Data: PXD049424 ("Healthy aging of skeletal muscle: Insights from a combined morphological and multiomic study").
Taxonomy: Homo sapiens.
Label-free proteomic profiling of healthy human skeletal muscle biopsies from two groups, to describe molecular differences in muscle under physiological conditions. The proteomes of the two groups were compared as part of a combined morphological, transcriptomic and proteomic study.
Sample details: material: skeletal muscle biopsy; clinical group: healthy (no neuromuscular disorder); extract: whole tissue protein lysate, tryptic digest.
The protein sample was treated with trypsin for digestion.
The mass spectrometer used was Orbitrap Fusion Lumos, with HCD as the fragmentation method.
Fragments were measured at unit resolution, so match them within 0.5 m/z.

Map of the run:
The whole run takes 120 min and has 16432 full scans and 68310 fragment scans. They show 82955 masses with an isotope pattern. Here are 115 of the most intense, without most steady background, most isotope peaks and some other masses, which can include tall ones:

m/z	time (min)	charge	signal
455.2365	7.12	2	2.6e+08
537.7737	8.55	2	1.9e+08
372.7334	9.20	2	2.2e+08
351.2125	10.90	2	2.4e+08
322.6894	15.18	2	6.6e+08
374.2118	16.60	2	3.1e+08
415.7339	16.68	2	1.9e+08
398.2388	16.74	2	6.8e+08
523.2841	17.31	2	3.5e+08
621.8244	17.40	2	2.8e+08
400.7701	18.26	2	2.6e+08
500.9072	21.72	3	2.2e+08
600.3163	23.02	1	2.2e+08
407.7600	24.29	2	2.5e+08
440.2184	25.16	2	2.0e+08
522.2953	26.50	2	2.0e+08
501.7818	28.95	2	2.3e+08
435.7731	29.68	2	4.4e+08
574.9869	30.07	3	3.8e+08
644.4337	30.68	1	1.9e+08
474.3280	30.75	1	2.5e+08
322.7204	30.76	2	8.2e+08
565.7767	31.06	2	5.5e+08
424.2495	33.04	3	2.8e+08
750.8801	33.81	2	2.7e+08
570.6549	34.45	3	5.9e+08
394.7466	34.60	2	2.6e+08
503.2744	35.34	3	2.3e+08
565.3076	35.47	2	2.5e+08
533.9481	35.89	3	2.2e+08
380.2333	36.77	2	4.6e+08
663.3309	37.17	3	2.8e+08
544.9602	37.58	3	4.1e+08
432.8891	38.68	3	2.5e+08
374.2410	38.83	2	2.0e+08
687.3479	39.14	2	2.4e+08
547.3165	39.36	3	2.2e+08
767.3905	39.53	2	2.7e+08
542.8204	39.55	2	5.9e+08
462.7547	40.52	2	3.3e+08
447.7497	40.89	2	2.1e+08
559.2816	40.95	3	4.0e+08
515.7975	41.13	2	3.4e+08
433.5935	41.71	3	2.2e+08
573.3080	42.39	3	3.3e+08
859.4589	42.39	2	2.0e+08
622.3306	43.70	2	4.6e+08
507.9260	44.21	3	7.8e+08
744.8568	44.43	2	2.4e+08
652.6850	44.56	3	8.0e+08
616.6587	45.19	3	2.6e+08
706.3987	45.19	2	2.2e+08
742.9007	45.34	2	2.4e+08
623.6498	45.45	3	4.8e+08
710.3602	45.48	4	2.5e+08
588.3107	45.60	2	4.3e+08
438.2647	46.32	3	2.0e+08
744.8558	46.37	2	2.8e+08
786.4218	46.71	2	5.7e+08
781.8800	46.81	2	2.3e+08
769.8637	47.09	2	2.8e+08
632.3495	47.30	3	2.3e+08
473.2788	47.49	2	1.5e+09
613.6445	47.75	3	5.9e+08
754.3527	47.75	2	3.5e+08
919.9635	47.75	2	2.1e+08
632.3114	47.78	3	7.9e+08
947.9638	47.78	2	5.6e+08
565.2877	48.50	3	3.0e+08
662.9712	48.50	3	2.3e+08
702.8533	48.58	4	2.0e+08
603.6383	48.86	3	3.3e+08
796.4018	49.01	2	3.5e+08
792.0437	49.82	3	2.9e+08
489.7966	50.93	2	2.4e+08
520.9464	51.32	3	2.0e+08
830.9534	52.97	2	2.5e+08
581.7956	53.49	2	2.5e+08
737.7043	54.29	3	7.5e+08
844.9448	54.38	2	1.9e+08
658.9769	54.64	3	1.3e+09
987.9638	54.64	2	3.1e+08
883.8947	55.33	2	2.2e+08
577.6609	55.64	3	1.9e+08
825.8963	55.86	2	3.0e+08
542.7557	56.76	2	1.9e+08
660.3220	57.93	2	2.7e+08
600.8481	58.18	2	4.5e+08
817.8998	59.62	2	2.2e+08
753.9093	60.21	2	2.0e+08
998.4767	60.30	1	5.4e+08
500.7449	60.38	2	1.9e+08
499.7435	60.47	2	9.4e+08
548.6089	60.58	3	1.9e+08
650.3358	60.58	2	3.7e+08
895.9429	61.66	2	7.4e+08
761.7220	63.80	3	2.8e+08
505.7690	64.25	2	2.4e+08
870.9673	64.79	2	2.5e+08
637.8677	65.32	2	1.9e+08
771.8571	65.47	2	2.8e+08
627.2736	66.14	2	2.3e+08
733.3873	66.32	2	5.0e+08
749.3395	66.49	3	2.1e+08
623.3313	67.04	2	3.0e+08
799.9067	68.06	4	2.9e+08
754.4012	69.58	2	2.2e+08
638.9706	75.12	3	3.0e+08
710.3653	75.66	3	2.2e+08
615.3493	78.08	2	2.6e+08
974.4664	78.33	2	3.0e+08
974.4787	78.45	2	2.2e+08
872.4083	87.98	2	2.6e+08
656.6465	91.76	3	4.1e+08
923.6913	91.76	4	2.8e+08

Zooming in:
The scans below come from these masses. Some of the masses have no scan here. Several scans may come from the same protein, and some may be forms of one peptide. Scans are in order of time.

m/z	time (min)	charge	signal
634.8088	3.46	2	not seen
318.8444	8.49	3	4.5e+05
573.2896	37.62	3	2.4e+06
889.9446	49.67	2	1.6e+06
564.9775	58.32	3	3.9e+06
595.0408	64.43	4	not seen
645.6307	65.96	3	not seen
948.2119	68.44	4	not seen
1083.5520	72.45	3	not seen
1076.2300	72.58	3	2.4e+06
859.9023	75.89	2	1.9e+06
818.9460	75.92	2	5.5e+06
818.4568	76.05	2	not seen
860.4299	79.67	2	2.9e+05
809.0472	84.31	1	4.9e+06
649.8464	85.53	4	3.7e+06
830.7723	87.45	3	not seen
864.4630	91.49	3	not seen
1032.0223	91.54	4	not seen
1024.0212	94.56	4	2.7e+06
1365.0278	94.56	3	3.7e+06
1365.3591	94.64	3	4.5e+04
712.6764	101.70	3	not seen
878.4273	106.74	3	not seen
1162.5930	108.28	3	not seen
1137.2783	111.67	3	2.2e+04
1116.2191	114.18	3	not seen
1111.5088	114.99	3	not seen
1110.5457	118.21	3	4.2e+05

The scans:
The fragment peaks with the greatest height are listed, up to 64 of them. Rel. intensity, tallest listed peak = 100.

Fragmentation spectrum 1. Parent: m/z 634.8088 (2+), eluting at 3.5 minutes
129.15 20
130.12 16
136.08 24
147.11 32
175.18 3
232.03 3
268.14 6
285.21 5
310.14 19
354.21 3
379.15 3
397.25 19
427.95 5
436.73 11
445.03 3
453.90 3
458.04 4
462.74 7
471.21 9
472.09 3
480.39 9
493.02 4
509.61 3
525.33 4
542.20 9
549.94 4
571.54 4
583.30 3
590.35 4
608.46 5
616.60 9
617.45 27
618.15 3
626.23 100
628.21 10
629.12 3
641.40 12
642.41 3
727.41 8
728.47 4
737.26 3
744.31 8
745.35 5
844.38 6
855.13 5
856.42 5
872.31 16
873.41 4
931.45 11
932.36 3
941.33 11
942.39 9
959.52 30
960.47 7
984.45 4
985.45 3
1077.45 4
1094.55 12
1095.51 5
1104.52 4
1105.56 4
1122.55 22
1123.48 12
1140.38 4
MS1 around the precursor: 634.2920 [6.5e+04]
Candidate peptides: {"QRQEVCQSYK": "85%"}
Source protein: Annexin A6 (ANXA6, P08133)
Fragment assignments:
y1 147.11
y2 310.14
y3 397.25
y5 628.21
y7 856.42
y8 984.45
b2 285.21
b4 542.20
b5 641.40
b6 744.31
b7 872.31
b7²⁺ 436.73
b8 959.52
b8²⁺ 480.39
b9 1122.55
y1-H2O 129.15
y3-H2O 379.15
b2-NH3 268.14
b8-H2O 941.33
b9-H2O 1104.52
b9-NH3 1105.56
a7 844.38
a8 931.45
a9 1094.55
parent-H2O²⁺ 626.23
Imm-Y 136.08
y5+i 629.12
b5+i 642.41
b6+i 745.35
b7+i 873.41
b8+i 960.47
b9+i 1123.48

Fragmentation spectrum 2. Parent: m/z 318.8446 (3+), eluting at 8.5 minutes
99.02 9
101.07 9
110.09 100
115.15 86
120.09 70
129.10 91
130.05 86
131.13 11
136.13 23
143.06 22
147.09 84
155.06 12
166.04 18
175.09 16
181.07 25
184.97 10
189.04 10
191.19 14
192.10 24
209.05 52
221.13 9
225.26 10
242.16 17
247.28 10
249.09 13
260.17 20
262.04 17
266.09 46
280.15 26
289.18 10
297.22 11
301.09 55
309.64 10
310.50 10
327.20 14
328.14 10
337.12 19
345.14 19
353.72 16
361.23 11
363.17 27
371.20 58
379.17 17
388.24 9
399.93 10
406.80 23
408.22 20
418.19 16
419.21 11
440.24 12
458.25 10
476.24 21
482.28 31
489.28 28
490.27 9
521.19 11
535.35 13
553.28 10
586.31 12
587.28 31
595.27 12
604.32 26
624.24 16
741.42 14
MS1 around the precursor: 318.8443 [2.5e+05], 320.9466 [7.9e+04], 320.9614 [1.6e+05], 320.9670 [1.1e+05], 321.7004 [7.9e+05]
Candidate peptides: {"AAAHQLCLK": "90%"}
Source protein: PDZ and LIM domain protein 3 (PDLIM3, Q53GG5)
Fragment assignments:
y1 147.09
y2 260.17
y3 363.17
y4 476.24
y5 604.32
y6 741.42
y6²⁺ 371.20
y7²⁺ 406.80
b2 143.06
y1-H2O 129.10
y2-H2O 242.16
y3-H2O 345.14
a2 115.15
Imm-H 110.09

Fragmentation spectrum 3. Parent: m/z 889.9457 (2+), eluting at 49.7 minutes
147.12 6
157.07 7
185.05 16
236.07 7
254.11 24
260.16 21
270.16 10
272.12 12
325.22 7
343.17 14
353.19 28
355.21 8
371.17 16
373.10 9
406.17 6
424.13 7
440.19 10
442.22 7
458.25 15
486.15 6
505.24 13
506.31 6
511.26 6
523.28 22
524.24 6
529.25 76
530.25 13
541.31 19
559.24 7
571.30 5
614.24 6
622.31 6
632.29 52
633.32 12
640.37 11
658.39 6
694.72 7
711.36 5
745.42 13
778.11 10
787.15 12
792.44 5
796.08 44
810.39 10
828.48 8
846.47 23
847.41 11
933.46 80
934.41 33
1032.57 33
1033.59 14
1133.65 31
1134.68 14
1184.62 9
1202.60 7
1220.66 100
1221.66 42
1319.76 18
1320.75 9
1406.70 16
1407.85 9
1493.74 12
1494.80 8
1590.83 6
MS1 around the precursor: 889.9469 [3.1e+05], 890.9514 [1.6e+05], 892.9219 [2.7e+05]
Candidate peptides: {"STPSSVSTVSTICPGDLK": "90%"}
Source protein: PDZ and LIM domain protein 3 (PDLIM3, Q53GG5)
Fragment assignments:
y1 147.12
y2 260.16
y5 529.25
y6 632.29
y7 745.42
y9 933.46
y10 1032.57
y11 1133.65
y12 1220.66
y13 1319.76
y14 1406.70
y15 1493.74
y16 1590.83
y16²⁺ 796.08
b4 373.10
b6 559.24
y5-H2O 511.26
y6-H2O 614.24
y9-H2O²⁺ 458.25
y12-H2O 1202.60
y16-H2O²⁺ 787.15
b4-H2O 355.21
b5-H2O 442.22
b6-H2O 541.31
b9-H2O or y8-H2O 828.48
y8 or b9 846.47
y5+i 530.25
y6+i 633.32
y9+i 934.41
y10+i 1033.59
y11+i 1134.68
y12+i 1221.66
y13+i 1320.75
y14+i 1407.85
y15+i 1494.80

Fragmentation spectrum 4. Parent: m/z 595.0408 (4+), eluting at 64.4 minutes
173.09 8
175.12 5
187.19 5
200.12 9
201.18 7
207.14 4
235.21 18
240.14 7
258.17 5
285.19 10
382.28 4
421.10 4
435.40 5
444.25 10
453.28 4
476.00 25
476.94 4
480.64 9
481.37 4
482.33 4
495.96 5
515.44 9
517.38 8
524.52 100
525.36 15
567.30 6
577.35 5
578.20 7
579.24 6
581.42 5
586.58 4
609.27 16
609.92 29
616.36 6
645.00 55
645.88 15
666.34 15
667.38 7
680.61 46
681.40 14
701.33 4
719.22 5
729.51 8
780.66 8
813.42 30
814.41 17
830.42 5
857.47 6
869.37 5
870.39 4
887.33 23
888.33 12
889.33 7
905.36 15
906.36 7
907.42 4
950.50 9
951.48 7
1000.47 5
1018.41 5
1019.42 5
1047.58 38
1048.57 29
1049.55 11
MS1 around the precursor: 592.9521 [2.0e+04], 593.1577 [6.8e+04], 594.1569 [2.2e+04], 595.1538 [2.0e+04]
Candidate peptides: unknown

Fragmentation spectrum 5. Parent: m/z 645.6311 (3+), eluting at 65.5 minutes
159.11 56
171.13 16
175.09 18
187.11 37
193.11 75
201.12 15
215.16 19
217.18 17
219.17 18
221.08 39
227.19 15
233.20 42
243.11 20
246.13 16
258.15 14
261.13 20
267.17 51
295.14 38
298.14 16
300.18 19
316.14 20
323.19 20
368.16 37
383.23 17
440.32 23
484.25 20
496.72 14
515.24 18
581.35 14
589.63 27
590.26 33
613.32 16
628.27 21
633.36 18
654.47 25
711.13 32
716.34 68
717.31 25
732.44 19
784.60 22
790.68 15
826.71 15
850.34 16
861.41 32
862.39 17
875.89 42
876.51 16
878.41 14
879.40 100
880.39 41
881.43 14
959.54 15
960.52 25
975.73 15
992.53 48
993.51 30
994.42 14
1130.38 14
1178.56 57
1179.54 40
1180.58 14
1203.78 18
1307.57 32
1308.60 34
Candidate peptides: {"GYFFIEGELYCETHAR": "90%"}
Source protein: PDZ and LIM domain protein 3 (PDLIM3, Q53GG5)
Fragment assignments:
y1 175.09
y2 246.13
y3 383.23
y4 484.25
y5 613.32
y6 716.34
y7 879.40
y7²⁺ 440.32
y8 992.53
y8²⁺ 496.72
y10 1178.56
y10²⁺ 590.26
y11 1307.57
y11²⁺ 654.47
y12²⁺ 711.13
y13²⁺ 784.60
b2 221.08
b3 368.16
b4 515.24
b4²⁺ 258.15
b5 628.27
y7-H2O 861.41
a2 193.11
y6+i 717.31
y7+i 880.39
y8+i 993.51
y10+i 1179.54

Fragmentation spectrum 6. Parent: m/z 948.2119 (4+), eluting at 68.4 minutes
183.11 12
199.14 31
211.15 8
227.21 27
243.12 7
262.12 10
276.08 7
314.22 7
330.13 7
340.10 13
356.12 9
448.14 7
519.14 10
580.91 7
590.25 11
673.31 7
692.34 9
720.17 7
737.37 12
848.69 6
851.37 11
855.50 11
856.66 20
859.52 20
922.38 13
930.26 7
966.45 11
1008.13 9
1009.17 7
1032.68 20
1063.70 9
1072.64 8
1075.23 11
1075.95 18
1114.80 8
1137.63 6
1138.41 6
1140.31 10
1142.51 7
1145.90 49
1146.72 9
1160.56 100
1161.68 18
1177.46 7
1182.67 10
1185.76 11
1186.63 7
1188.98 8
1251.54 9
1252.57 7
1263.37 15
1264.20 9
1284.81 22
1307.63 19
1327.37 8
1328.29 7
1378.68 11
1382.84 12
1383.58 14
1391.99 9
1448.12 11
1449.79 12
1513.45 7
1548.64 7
Candidate peptides: {"LLEPLEAEIQQGVNLKEEDFNKDMNEDNEGTVK with an M+1 precursor": "20%", "LLEPLEAEIQQGVNLKEEDFNKDMNEDN(deam)EGTVK": "5%", "LLEPLEAEIQQGVNLKEEDFNKDMN(deam)EDNEGTVK": "5%"}
Source protein: Dystrophin (DMD, P11532), if the peptide is right
Fragment assignments (best match):
y11 1251.54
y22²⁺ 1263.37
y25²⁺ 1448.12
b2 227.21
b3 356.12
b19²⁺ 1075.23
b25²⁺ 1449.79
y3-NH3 330.13
a2 199.14
y11+i 1252.57

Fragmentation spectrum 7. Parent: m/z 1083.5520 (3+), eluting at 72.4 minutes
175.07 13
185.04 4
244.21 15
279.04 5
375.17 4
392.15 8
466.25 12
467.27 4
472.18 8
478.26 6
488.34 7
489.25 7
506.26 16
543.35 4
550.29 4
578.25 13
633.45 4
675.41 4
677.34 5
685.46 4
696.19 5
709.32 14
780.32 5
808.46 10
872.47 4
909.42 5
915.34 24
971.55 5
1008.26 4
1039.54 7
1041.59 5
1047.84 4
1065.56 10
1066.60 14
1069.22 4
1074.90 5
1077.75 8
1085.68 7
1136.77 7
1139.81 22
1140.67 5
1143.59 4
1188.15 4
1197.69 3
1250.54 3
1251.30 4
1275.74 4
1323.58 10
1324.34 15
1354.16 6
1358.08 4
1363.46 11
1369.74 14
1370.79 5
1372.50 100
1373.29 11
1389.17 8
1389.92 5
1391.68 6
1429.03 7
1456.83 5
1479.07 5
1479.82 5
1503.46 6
Candidate peptides: no peptide assigned

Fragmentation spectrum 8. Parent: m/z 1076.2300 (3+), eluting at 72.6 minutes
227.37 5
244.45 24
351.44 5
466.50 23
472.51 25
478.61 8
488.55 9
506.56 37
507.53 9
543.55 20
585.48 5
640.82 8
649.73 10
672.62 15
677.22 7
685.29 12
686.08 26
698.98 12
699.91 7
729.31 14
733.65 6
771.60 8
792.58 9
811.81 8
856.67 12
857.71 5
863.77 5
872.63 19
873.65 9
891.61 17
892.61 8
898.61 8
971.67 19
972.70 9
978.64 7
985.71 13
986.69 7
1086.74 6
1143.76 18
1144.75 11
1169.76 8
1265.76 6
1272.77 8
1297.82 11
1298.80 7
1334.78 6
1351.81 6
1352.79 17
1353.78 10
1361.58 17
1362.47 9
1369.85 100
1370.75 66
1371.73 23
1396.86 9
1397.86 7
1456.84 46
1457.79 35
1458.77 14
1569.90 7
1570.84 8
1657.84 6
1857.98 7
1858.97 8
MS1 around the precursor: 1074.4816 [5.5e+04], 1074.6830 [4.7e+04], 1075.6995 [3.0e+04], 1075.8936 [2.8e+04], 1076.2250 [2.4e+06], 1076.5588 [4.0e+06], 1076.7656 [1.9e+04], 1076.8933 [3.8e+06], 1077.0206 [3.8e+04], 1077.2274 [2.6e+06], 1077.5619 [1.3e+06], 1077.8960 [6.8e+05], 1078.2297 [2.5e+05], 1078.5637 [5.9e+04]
Candidate peptides: {"KYTLPPGVDPTQVSSSLSPEGTLTVEAPMPK": "90%"}
Source protein: Heat shock protein beta-1 (HSPB1, P04792)
Fragment assignments:
y2 244.45
y4 472.51
y5 543.55
y7 771.60
y8 872.63
y9 985.71
y10 1086.74
y11 1143.76
y12 1272.77
y13 1369.85
y14 1456.84
y14²⁺ 729.31
y15 1569.90
y27²⁺ 1361.58
b4 506.56
b8 856.67
b9 971.67
b11 1169.76
b12 1297.82
b12²⁺ 649.73
b13 1396.86
b13²⁺ 698.98
b15 1570.84
b18 1857.98
y2-NH3 227.37
y13-H2O 1351.81
y17-H2O²⁺ 863.77
b4-H2O 488.55
y6 or a6 672.62
y13-NH3 or y27-NH3²⁺ 1352.79
b4+i 507.53
b8+i 857.71
y8+i 873.65
b9+i 972.70
y9+i 986.69
y11+i 1144.75
b12+i 1298.80
y13+i 1370.75
b13+i 1397.86
y14+i 1457.79
b18+i 1858.97

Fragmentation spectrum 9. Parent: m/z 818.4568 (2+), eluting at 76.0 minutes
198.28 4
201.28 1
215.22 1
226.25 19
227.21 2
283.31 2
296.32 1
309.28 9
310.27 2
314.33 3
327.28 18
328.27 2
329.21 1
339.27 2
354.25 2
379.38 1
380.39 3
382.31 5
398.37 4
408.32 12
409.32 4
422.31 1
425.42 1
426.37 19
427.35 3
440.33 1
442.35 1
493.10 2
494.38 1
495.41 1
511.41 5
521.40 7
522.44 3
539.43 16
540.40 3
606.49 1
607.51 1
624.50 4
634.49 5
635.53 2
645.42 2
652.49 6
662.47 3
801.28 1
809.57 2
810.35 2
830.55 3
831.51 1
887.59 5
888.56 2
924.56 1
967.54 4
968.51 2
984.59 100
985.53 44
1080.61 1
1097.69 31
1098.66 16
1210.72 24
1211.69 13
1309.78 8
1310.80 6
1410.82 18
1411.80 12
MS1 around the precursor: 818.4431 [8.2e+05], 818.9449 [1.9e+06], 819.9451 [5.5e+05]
Candidate peptides: {"PQTVILPGPAPWGFR": "99%"}
Source protein: PDZ and LIM domain protein 3 (PDLIM3, Q53GG5)
Fragment assignments:
y5 662.47
y7 830.55
y8 887.59
y9 984.59
y9²⁺ 493.10
y10 1097.69
y11 1210.72
y12 1309.78
y13 1410.82
b2 226.25
b3 327.28
b4 426.37
b5 539.43
b6 652.49
y9-NH3 967.54
b3-H2O 309.28
b4-H2O 408.32
b5-H2O 521.40
b6-H2O 634.49
a2 198.28
a4 398.37
a5 511.41
a6 624.50
b4+i 427.35
b5+i 540.40
y7+i 831.51
y8+i 888.56
y9-NH3+i 968.51
y9+i 985.53
y10+i 1098.66
y11+i 1211.69
y12+i 1310.80
y13+i 1411.80

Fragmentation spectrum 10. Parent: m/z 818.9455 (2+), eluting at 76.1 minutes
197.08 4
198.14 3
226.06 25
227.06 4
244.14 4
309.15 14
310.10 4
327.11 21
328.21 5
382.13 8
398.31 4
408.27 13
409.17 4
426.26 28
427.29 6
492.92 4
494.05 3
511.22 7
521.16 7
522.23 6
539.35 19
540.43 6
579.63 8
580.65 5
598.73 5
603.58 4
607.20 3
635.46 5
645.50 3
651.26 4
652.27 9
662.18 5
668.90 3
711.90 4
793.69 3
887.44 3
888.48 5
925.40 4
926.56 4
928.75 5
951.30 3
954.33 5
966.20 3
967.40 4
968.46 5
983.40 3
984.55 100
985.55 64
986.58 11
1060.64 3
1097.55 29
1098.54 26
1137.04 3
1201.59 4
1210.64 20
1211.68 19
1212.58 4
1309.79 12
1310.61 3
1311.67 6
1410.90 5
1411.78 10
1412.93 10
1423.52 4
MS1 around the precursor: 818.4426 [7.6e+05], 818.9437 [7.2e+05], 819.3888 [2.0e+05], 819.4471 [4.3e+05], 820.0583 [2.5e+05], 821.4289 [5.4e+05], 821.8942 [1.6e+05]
Candidate peptides: unknown

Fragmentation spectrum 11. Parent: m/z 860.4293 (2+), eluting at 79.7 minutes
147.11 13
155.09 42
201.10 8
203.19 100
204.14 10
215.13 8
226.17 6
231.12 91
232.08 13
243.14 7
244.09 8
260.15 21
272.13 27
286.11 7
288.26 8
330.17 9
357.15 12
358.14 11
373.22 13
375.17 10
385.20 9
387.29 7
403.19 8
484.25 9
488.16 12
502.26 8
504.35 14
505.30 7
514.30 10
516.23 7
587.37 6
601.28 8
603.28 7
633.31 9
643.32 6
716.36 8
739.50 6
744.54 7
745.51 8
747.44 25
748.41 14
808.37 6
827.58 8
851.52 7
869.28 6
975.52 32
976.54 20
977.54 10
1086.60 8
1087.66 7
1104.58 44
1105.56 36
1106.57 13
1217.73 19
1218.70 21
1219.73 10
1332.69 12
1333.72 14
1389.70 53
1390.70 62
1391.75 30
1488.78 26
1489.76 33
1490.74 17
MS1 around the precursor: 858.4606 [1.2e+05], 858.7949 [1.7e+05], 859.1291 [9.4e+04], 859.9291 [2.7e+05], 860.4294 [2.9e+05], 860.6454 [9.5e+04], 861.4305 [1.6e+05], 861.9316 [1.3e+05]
Candidate peptides: {"VMVGDLEDIN(deam)EMIIK": "90%"}
Source protein: Dystrophin (DMD, P11532)
Fragment assignments:
y1 147.11
y2 260.15
y3 373.22
y4 504.35
y5 633.31
y6 748.41
y8 976.54
y9 1105.56
y10 1218.70
y11 1333.72
y12 1390.70
y13 1489.76
y13²⁺ 745.51
b2 231.12
b3 330.17
b4 387.29
b5 502.26
b7 744.54
y2-NH3 243.14
b5-H2O 484.25
a2 203.19
a6 587.37
a7 716.36
parent-H2O²⁺ 851.52
y8+i 977.54
y9+i 1106.57
y10+i 1219.73
y12+i 1391.75
y13+i 1490.74

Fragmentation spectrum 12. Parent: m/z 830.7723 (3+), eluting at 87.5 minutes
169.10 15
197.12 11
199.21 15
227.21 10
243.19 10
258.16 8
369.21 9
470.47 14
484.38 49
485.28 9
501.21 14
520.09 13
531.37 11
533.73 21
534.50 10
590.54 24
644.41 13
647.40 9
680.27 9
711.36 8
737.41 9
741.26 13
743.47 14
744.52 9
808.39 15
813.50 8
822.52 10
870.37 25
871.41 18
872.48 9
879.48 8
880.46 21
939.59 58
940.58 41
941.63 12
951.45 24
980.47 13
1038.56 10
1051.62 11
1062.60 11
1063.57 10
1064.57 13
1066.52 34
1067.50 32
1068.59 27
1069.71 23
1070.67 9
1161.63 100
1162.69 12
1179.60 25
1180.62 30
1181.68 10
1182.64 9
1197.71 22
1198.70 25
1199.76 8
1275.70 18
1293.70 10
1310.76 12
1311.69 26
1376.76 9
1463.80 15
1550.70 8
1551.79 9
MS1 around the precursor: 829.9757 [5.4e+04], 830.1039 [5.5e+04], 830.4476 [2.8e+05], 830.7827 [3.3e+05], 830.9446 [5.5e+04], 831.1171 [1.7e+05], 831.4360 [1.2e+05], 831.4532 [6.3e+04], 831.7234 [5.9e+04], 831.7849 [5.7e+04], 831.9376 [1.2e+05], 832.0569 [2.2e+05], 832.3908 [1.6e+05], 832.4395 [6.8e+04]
Candidate peptides: {"AWRDPDEPVLLEEPVVLALAEK with an M+1 precursor": "30%"}
Source protein: Aldo-keto reductase family 1 member A1 (AKR1A1, P14550), if the peptide is right
Fragment assignments:
y5 531.37
y6 644.41
y7 743.47
y9 939.59
y9²⁺ 470.47
y10 1068.59
y11 1197.71
y12 1310.76
y19²⁺ 1038.56
b6 741.26
b7 870.37
b8²⁺ 484.38
b9 1066.52
b9²⁺ 533.73
b10 1179.60
b12²⁺ 711.36
b13 1550.70
y10-NH3 1051.62
y11-NH3 1180.62
y12-NH3 1293.70
b10-H2O 1161.63
b10²⁺ or y11-H2O²⁺ 590.54
y9+i 940.58
y10+i 1069.71
b10-H2O+i 1162.69
y11-NH3+i 1181.68
b13+i 1551.79

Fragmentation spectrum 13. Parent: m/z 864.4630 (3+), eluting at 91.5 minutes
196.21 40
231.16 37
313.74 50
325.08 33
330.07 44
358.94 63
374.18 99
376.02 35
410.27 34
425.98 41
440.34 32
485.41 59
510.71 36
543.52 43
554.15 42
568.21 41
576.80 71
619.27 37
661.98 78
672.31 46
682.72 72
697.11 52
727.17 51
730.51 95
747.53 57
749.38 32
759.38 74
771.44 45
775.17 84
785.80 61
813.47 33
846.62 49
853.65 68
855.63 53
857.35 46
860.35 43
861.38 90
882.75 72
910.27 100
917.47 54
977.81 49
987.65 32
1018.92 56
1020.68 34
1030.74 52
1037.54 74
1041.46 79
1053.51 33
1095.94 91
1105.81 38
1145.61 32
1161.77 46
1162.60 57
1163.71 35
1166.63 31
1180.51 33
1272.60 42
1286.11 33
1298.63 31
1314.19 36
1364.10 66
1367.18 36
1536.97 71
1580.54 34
Candidate peptides: unidentified

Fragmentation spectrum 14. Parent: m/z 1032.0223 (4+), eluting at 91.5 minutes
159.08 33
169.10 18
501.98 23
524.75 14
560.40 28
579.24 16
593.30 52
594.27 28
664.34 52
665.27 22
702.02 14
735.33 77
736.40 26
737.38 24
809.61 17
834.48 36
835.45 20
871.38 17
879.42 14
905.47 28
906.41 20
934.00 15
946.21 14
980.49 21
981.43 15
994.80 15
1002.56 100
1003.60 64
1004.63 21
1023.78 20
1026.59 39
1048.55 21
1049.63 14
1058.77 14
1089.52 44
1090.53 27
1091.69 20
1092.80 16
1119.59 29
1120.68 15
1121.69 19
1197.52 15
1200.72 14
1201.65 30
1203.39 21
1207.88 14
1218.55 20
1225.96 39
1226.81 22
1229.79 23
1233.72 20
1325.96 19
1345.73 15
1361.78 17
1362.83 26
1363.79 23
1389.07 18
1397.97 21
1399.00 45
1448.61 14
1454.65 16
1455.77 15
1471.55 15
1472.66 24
Candidate peptides: not identified

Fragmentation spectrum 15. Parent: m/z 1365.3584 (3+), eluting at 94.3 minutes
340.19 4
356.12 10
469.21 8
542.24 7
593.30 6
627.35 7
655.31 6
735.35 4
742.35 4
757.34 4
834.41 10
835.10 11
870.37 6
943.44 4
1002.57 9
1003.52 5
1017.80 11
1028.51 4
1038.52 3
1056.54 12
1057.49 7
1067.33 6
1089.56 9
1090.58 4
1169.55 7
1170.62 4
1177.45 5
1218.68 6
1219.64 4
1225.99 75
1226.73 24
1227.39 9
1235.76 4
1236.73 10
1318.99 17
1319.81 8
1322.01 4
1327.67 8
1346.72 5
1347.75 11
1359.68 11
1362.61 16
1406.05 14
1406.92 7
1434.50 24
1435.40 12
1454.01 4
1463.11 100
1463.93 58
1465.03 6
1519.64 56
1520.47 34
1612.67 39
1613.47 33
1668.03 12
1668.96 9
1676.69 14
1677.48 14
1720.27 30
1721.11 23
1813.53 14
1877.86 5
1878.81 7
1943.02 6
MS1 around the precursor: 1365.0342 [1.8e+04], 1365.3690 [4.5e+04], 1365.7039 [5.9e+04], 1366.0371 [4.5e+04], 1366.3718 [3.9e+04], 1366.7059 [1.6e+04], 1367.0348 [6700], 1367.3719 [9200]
Candidate peptides: unidentified

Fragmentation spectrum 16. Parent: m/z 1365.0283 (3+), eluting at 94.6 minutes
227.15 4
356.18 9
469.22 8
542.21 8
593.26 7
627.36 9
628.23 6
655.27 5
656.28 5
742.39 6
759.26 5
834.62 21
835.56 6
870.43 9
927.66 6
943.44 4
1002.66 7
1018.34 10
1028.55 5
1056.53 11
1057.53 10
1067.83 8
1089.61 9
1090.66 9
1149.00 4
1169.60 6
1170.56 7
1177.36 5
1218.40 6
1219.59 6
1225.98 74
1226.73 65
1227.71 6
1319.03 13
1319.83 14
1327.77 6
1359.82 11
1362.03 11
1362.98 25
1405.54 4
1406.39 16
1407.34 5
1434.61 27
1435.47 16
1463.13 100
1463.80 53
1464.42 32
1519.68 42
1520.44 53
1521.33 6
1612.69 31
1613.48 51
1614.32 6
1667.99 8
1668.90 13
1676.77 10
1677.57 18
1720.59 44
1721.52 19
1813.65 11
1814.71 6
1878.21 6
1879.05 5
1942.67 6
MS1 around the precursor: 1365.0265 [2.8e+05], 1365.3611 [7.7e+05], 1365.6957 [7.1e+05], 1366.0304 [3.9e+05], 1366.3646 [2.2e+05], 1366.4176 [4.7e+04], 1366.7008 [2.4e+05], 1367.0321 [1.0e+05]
Candidate peptides: {"LPEEWSQWLGGSSWPGYVRPLPPAAIESPAVAAPAYSR": "99%"}
Source protein: Heat shock protein beta-1 (HSPB1, P04792)
Fragment assignments:
y5 593.26
y8 834.62
y10 1002.66
y11 1089.61
y17 1667.99
y19 1878.21
y23²⁺ 1177.36
y24²⁺ 1225.98
y25²⁺ 1319.03
y28²⁺ 1434.61
y29²⁺ 1463.13
y30²⁺ 1519.68
y31²⁺ 1612.69
y32²⁺ 1676.77
y37³⁺ 1327.77
b4 469.22
b5 655.27
b6 742.39
b7 870.43
b8 1056.53
b9 1169.60
a5 627.36
a8 1028.55
y8+i 835.56
y19+i 1879.05

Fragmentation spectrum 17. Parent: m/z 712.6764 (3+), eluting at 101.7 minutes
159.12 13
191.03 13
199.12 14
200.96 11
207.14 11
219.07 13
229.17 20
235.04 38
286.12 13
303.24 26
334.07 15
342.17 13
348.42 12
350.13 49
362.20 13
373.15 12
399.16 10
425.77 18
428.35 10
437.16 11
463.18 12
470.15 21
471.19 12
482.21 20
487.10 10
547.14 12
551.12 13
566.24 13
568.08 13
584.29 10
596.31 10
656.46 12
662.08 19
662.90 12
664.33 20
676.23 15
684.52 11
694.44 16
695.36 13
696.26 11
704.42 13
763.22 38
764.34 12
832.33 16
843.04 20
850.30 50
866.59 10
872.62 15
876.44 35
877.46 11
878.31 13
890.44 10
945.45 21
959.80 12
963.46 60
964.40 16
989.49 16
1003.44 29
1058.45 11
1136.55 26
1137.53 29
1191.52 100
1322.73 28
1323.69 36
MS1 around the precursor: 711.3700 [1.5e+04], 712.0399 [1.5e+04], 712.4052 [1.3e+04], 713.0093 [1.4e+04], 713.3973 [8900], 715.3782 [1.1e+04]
Candidate peptides: {"MSYADFVWFLISEEDKR": "99%"}
Source protein: Serine/threonine-protein phosphatase 2A regulatory subunit B'' subunit alpha (PPP2R3A, Q06190)
Fragment assignments:
y2 303.24
y4 547.14
y5 676.23
y6 763.22
y7 876.44
y8 989.49
y9 1136.55
y10 1322.73
y10²⁺ 662.08
y15²⁺ 959.80
y16²⁺ 1003.44
b2 219.07
y2-NH3 286.12
a2 191.03
Imm-W 159.12
y6+i 764.34
y7+i 877.46

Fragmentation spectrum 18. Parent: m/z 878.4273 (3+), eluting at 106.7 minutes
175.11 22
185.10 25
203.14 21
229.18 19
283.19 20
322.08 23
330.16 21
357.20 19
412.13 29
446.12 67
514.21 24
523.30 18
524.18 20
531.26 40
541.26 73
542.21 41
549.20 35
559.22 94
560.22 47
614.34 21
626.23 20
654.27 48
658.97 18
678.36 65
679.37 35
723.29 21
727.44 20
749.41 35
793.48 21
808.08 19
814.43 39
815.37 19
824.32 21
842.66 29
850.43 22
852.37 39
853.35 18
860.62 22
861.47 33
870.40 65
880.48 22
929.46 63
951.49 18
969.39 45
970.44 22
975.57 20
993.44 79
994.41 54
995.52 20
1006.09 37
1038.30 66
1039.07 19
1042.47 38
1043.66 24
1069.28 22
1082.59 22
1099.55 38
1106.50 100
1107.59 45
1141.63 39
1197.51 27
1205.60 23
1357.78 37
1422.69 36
Candidate peptides: {"TTENIPGGAEEISEVLDSLENLM(ox)R": "99%"}
Source protein: Dystrophin (DMD, P11532)
Fragment assignments:
y1 175.11
y2 322.08
y4 549.20
y5 678.36
y8 993.44
y9 1106.50
y10 1205.60
y19²⁺ 1038.30
b2 203.14
b4 446.12
b5 559.22
b7²⁺ 357.20
b11 1099.55
y4-H2O 531.26
b2-H2O 185.10
b9-NH3 824.32
b19-H2O²⁺ 969.39
b5+i 560.22
y5+i 679.37
y8+i 994.41
y9+i 1107.59

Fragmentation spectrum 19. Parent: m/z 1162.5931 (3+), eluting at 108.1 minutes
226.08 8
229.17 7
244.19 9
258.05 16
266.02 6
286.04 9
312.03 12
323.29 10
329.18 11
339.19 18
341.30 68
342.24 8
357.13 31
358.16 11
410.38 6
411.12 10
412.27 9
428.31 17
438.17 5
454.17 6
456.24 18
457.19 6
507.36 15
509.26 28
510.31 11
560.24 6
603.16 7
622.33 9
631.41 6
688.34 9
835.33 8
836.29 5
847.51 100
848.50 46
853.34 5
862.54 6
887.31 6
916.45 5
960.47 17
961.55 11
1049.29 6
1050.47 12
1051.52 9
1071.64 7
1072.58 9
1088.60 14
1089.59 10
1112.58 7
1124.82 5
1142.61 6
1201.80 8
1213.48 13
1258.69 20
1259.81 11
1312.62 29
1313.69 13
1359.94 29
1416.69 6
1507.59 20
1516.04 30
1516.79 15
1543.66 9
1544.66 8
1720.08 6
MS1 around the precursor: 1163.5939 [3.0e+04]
Candidate peptides: {"AGEVVPPAMYQFSQYVCQQTGLQIPQLPAPPK": "90%"}
Source protein: MICOS complex subunit MIC13 (MICOS13, Q5XKP0)
Fragment assignments:
y2 244.19
y3 341.30
y5 509.26
y6 622.33
y8 847.51
y9 960.47
y10 1088.60
y11 1201.80
y12 1258.69
y27²⁺ 1516.04
b3 258.05
b4 357.13
b5 456.24
y2-H2O 226.08
y10-NH3 1071.64
b4-H2O 339.19
b5-H2O 438.17
a4 329.18
y13 or b25-H2O²⁺ 1359.94
b4+i 358.16
b5+i 457.19
y5+i 510.31
y8+i 848.50
y9+i 961.55
y10+i 1089.59
y12+i 1259.81

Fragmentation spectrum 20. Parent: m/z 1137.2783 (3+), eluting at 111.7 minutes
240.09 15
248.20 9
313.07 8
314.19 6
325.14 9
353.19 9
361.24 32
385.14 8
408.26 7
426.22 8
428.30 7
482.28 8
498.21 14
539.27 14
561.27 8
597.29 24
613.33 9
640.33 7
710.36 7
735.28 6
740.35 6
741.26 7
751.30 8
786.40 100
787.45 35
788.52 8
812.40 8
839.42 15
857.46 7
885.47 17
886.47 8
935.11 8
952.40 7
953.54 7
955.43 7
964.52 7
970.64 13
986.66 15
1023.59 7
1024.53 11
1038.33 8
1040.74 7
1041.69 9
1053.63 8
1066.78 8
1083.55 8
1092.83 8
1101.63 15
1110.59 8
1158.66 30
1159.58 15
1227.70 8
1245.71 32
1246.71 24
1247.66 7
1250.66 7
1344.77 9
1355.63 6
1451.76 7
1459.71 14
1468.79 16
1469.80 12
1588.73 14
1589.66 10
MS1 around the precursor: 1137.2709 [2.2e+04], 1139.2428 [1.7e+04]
Candidate peptides: {"EATTLANGVLASLNLPAAIEDVSGDTVPQSILTK with an M+1 precursor": "90%"}
Source protein: Programmed cell death 6-interacting protein (PDCD6IP, Q8WUM4)
Fragment assignments:
y2 248.20
y3 361.24
y5 561.27
y7 786.40
y8 885.47
y9 986.66
y10 1101.63
y11 1158.66
y12 1245.71
y13 1344.77
y14 1459.71
y15 1588.73
b9 857.46
b10 970.64
b11 1041.69
b14 1355.63
b15 1468.79
y10-H2O 1083.55
y12-H2O 1227.70
b4-H2O 385.14
b5-H2O 498.21
b8-H2O 740.35
b8-NH3 741.26
b9-H2O 839.42
b10-H2O 952.40
b10-NH3 953.54
b11-H2O 1023.59
b12-H2O 1110.59
b15-NH3 1451.76
b11-NH3 or b21-H2O²⁺ 1024.53
y7+i 787.45
y8+i 886.47
y11+i 1159.58
y12+i 1246.71
b15+i 1469.80
y15+i 1589.66

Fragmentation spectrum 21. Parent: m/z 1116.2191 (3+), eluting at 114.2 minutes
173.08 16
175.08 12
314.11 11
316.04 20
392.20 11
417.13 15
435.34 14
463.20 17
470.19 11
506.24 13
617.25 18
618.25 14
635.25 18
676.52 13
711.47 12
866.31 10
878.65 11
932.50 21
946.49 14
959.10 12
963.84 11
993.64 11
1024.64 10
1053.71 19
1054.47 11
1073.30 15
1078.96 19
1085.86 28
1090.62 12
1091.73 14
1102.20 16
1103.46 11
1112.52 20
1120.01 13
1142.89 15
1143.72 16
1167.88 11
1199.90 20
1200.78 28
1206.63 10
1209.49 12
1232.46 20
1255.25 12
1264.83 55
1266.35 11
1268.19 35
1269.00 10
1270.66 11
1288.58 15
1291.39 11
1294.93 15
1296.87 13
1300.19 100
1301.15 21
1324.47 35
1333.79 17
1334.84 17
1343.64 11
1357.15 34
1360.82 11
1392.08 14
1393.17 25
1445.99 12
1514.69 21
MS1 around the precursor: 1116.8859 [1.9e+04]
Candidate peptides: {"TAFDEAIAELDTLN(deam)EESYKDSTLIM(ox)QLLR": "30%", "TAFDEAIAELDTLNEESYKDSTLIM(ox)Q(deam)LLR": "20%", "TAFDEAIAELDTLNEESYKDSTLIM(ox)QLLR with an M+1 precursor": "10%"}
Source protein: 14-3-3 protein beta/alpha (YWHAB, P31946), if the peptide is right
Fragment assignments (best match):
y1 175.08
y5 676.52
y9 1090.62
y11 1333.79
y19²⁺ 1143.72
y21²⁺ 1264.83
y22²⁺ 1300.19
y23²⁺ 1357.15
y24²⁺ 1392.08
y26²⁺ 1514.69
b2 173.08
b4 435.34
b6 635.25
b4-H2O 417.13
b6-H2O 617.25
b20-H2O²⁺ 1120.01
b23-H2O²⁺ 1270.66
y11+i 1334.84

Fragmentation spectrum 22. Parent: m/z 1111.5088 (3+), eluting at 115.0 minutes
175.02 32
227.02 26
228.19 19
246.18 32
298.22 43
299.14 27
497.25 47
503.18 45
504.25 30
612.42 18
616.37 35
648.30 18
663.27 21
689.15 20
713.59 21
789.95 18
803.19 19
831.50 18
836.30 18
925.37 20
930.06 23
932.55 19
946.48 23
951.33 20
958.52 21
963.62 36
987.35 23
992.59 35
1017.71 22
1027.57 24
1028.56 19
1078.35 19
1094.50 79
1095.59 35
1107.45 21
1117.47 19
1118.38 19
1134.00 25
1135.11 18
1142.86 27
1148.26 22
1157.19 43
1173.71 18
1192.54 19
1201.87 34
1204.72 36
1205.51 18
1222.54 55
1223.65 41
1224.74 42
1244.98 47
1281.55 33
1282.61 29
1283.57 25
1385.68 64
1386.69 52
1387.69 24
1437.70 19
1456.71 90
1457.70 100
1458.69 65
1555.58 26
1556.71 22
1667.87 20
Candidate peptides: {"LSGGDDDAAGQFFPEAAQVAYQMW(diox)ELSAVAR": "40%"}
Source protein: Annexin A6 (ANXA6, P08133), if the peptide is right
Fragment assignments:
y1 175.02
y2 246.18
y5 503.18
y6 616.37
y8 963.62
y9 1094.50
y10 1222.54
y11 1385.68
y12 1456.71
y20²⁺ 1173.71
b11 987.35
b13 1281.55
b16²⁺ 789.95
y8-NH3 946.48
y18-H2O²⁺ 1017.71
b12-NH3 1117.47
b19-H2O²⁺ 930.06
y9+i 1095.59
y10+i 1223.65
b13+i 1282.61
y11+i 1386.69
y12+i 1457.70

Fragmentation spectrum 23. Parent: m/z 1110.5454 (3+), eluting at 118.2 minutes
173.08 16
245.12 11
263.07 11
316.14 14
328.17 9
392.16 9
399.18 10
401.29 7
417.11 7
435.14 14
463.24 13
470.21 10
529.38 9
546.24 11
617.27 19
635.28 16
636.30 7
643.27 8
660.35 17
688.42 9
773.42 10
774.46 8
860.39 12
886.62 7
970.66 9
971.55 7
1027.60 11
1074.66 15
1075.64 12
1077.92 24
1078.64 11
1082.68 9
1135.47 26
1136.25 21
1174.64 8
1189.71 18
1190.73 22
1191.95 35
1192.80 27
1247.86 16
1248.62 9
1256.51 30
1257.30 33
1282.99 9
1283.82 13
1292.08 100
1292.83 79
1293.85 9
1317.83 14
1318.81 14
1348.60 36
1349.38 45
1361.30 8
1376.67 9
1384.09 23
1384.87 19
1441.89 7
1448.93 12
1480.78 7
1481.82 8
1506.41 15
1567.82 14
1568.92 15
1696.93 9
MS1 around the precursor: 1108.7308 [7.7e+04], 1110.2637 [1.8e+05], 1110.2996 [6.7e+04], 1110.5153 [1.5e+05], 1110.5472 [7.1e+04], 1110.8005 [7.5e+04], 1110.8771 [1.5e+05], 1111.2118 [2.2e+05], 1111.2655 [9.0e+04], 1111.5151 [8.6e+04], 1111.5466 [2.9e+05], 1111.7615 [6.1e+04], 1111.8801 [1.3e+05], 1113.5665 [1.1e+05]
Candidate peptides: {"TAFDEAIAELDTLNEESYKDSTLIMQLLR": "90%"}
Source protein: 14-3-3 protein beta/alpha (YWHAB, P31946)
Fragment assignments:
y3 401.29
y4 529.38
y5 660.35
y6 773.42
y7 886.62
y9 1074.66
y10 1189.71
y11 1317.83
y12 1480.78
y13 1567.82
y14 1696.93
y16²⁺ 970.66
y18²⁺ 1077.92
y19²⁺ 1135.47
y20²⁺ 1191.95
y21²⁺ 1256.51
y22²⁺ 1292.08
y23²⁺ 1348.60
y24²⁺ 1384.09
b2 173.08
b4 435.14
b6 635.28
y5-NH3 643.27
b4-H2O 417.11
b5-H2O 546.24
b6-H2O 617.27
b6+i 636.30
y9+i 1075.64
y11+i 1318.81
y12+i 1481.82
y13+i 1568.92

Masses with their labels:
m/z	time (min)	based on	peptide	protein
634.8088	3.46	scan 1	QRQEVCQSYK	ANXA6
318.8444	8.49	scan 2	AAAHQLCLK	PDLIM3
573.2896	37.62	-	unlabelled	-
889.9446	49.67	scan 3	STPSSVSTVSTICPGDLK	PDLIM3
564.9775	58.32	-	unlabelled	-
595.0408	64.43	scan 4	unlabelled	-
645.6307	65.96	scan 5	GYFFIEGELYCETHAR	PDLIM3
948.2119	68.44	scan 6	LLEPLEAEIQQGVNLKEEDFNKDMNEDNEGTVK with an M+1 precursor (only a guess)	DMD, if the peptide is right
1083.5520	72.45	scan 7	unlabelled	-
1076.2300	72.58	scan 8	KYTLPPGVDPTQVSSSLSPEGTLTVEAPMPK	HSPB1
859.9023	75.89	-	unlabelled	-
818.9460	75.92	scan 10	unlabelled	-
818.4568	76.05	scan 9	PQTVILPGPAPWGFR	PDLIM3
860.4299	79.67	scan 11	VMVGDLEDIN(deam)EMIIK	DMD
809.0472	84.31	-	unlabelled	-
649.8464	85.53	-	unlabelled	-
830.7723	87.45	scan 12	AWRDPDEPVLLEEPVVLALAEK with an M+1 precursor (only a guess)	AKR1A1, if the peptide is right
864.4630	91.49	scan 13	unlabelled	-
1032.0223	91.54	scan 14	unlabelled	-
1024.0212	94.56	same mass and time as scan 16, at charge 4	LPEEWSQWLGGSSWPGYVRPLPPAAIESPAVAAPAYSR	HSPB1
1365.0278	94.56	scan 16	LPEEWSQWLGGSSWPGYVRPLPPAAIESPAVAAPAYSR	HSPB1
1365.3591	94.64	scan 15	unlabelled	-
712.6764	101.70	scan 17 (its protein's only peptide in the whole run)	MSYADFVWFLISEEDKR	PPP2R3A (rests on one peptide)
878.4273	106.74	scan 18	TTENIPGGAEEISEVLDSLENLM(ox)R	DMD
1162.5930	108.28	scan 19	AGEVVPPAMYQFSQYVCQQTGLQIPQLPAPPK	MICOS13
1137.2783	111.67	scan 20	EATTLANGVLASLNLPAAIEDVSGDTVPQSILTK with an M+1 precursor	PDCD6IP
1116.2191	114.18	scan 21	TAFDEAIAELDTLN(deam)EESYKDSTLIM(ox)QLLR (only a guess)	YWHAB, if the peptide is right
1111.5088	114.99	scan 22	LSGGDDDAAGQFFPEAAQVAYQMW(diox)ELSAVAR (only a guess)	ANXA6, if the peptide is right
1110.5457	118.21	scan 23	TAFDEAIAELDTLNEESYKDSTLIMQLLR	YWHAB

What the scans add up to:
- Scans 2, 3, 5 and 9: 4 peptides of PDZ and LIM domain protein 3 (PDLIM3, Q53GG5). These scans cover residues 2-16, 71-79, 148-165 and 331-346 of its 364 residues.
- Scans 8 and 16: 2 peptides of Heat shock protein beta-1 (HSPB1, P04792). These scans cover residues 38-75 and 141-171 of its 205 residues.
- Scans 11 and 18: 2 peptides of Dystrophin (DMD, P11532). These scans cover residues 1291-1314 and 2498-2512 of its 3685 residues. Scan 6 may belong here too.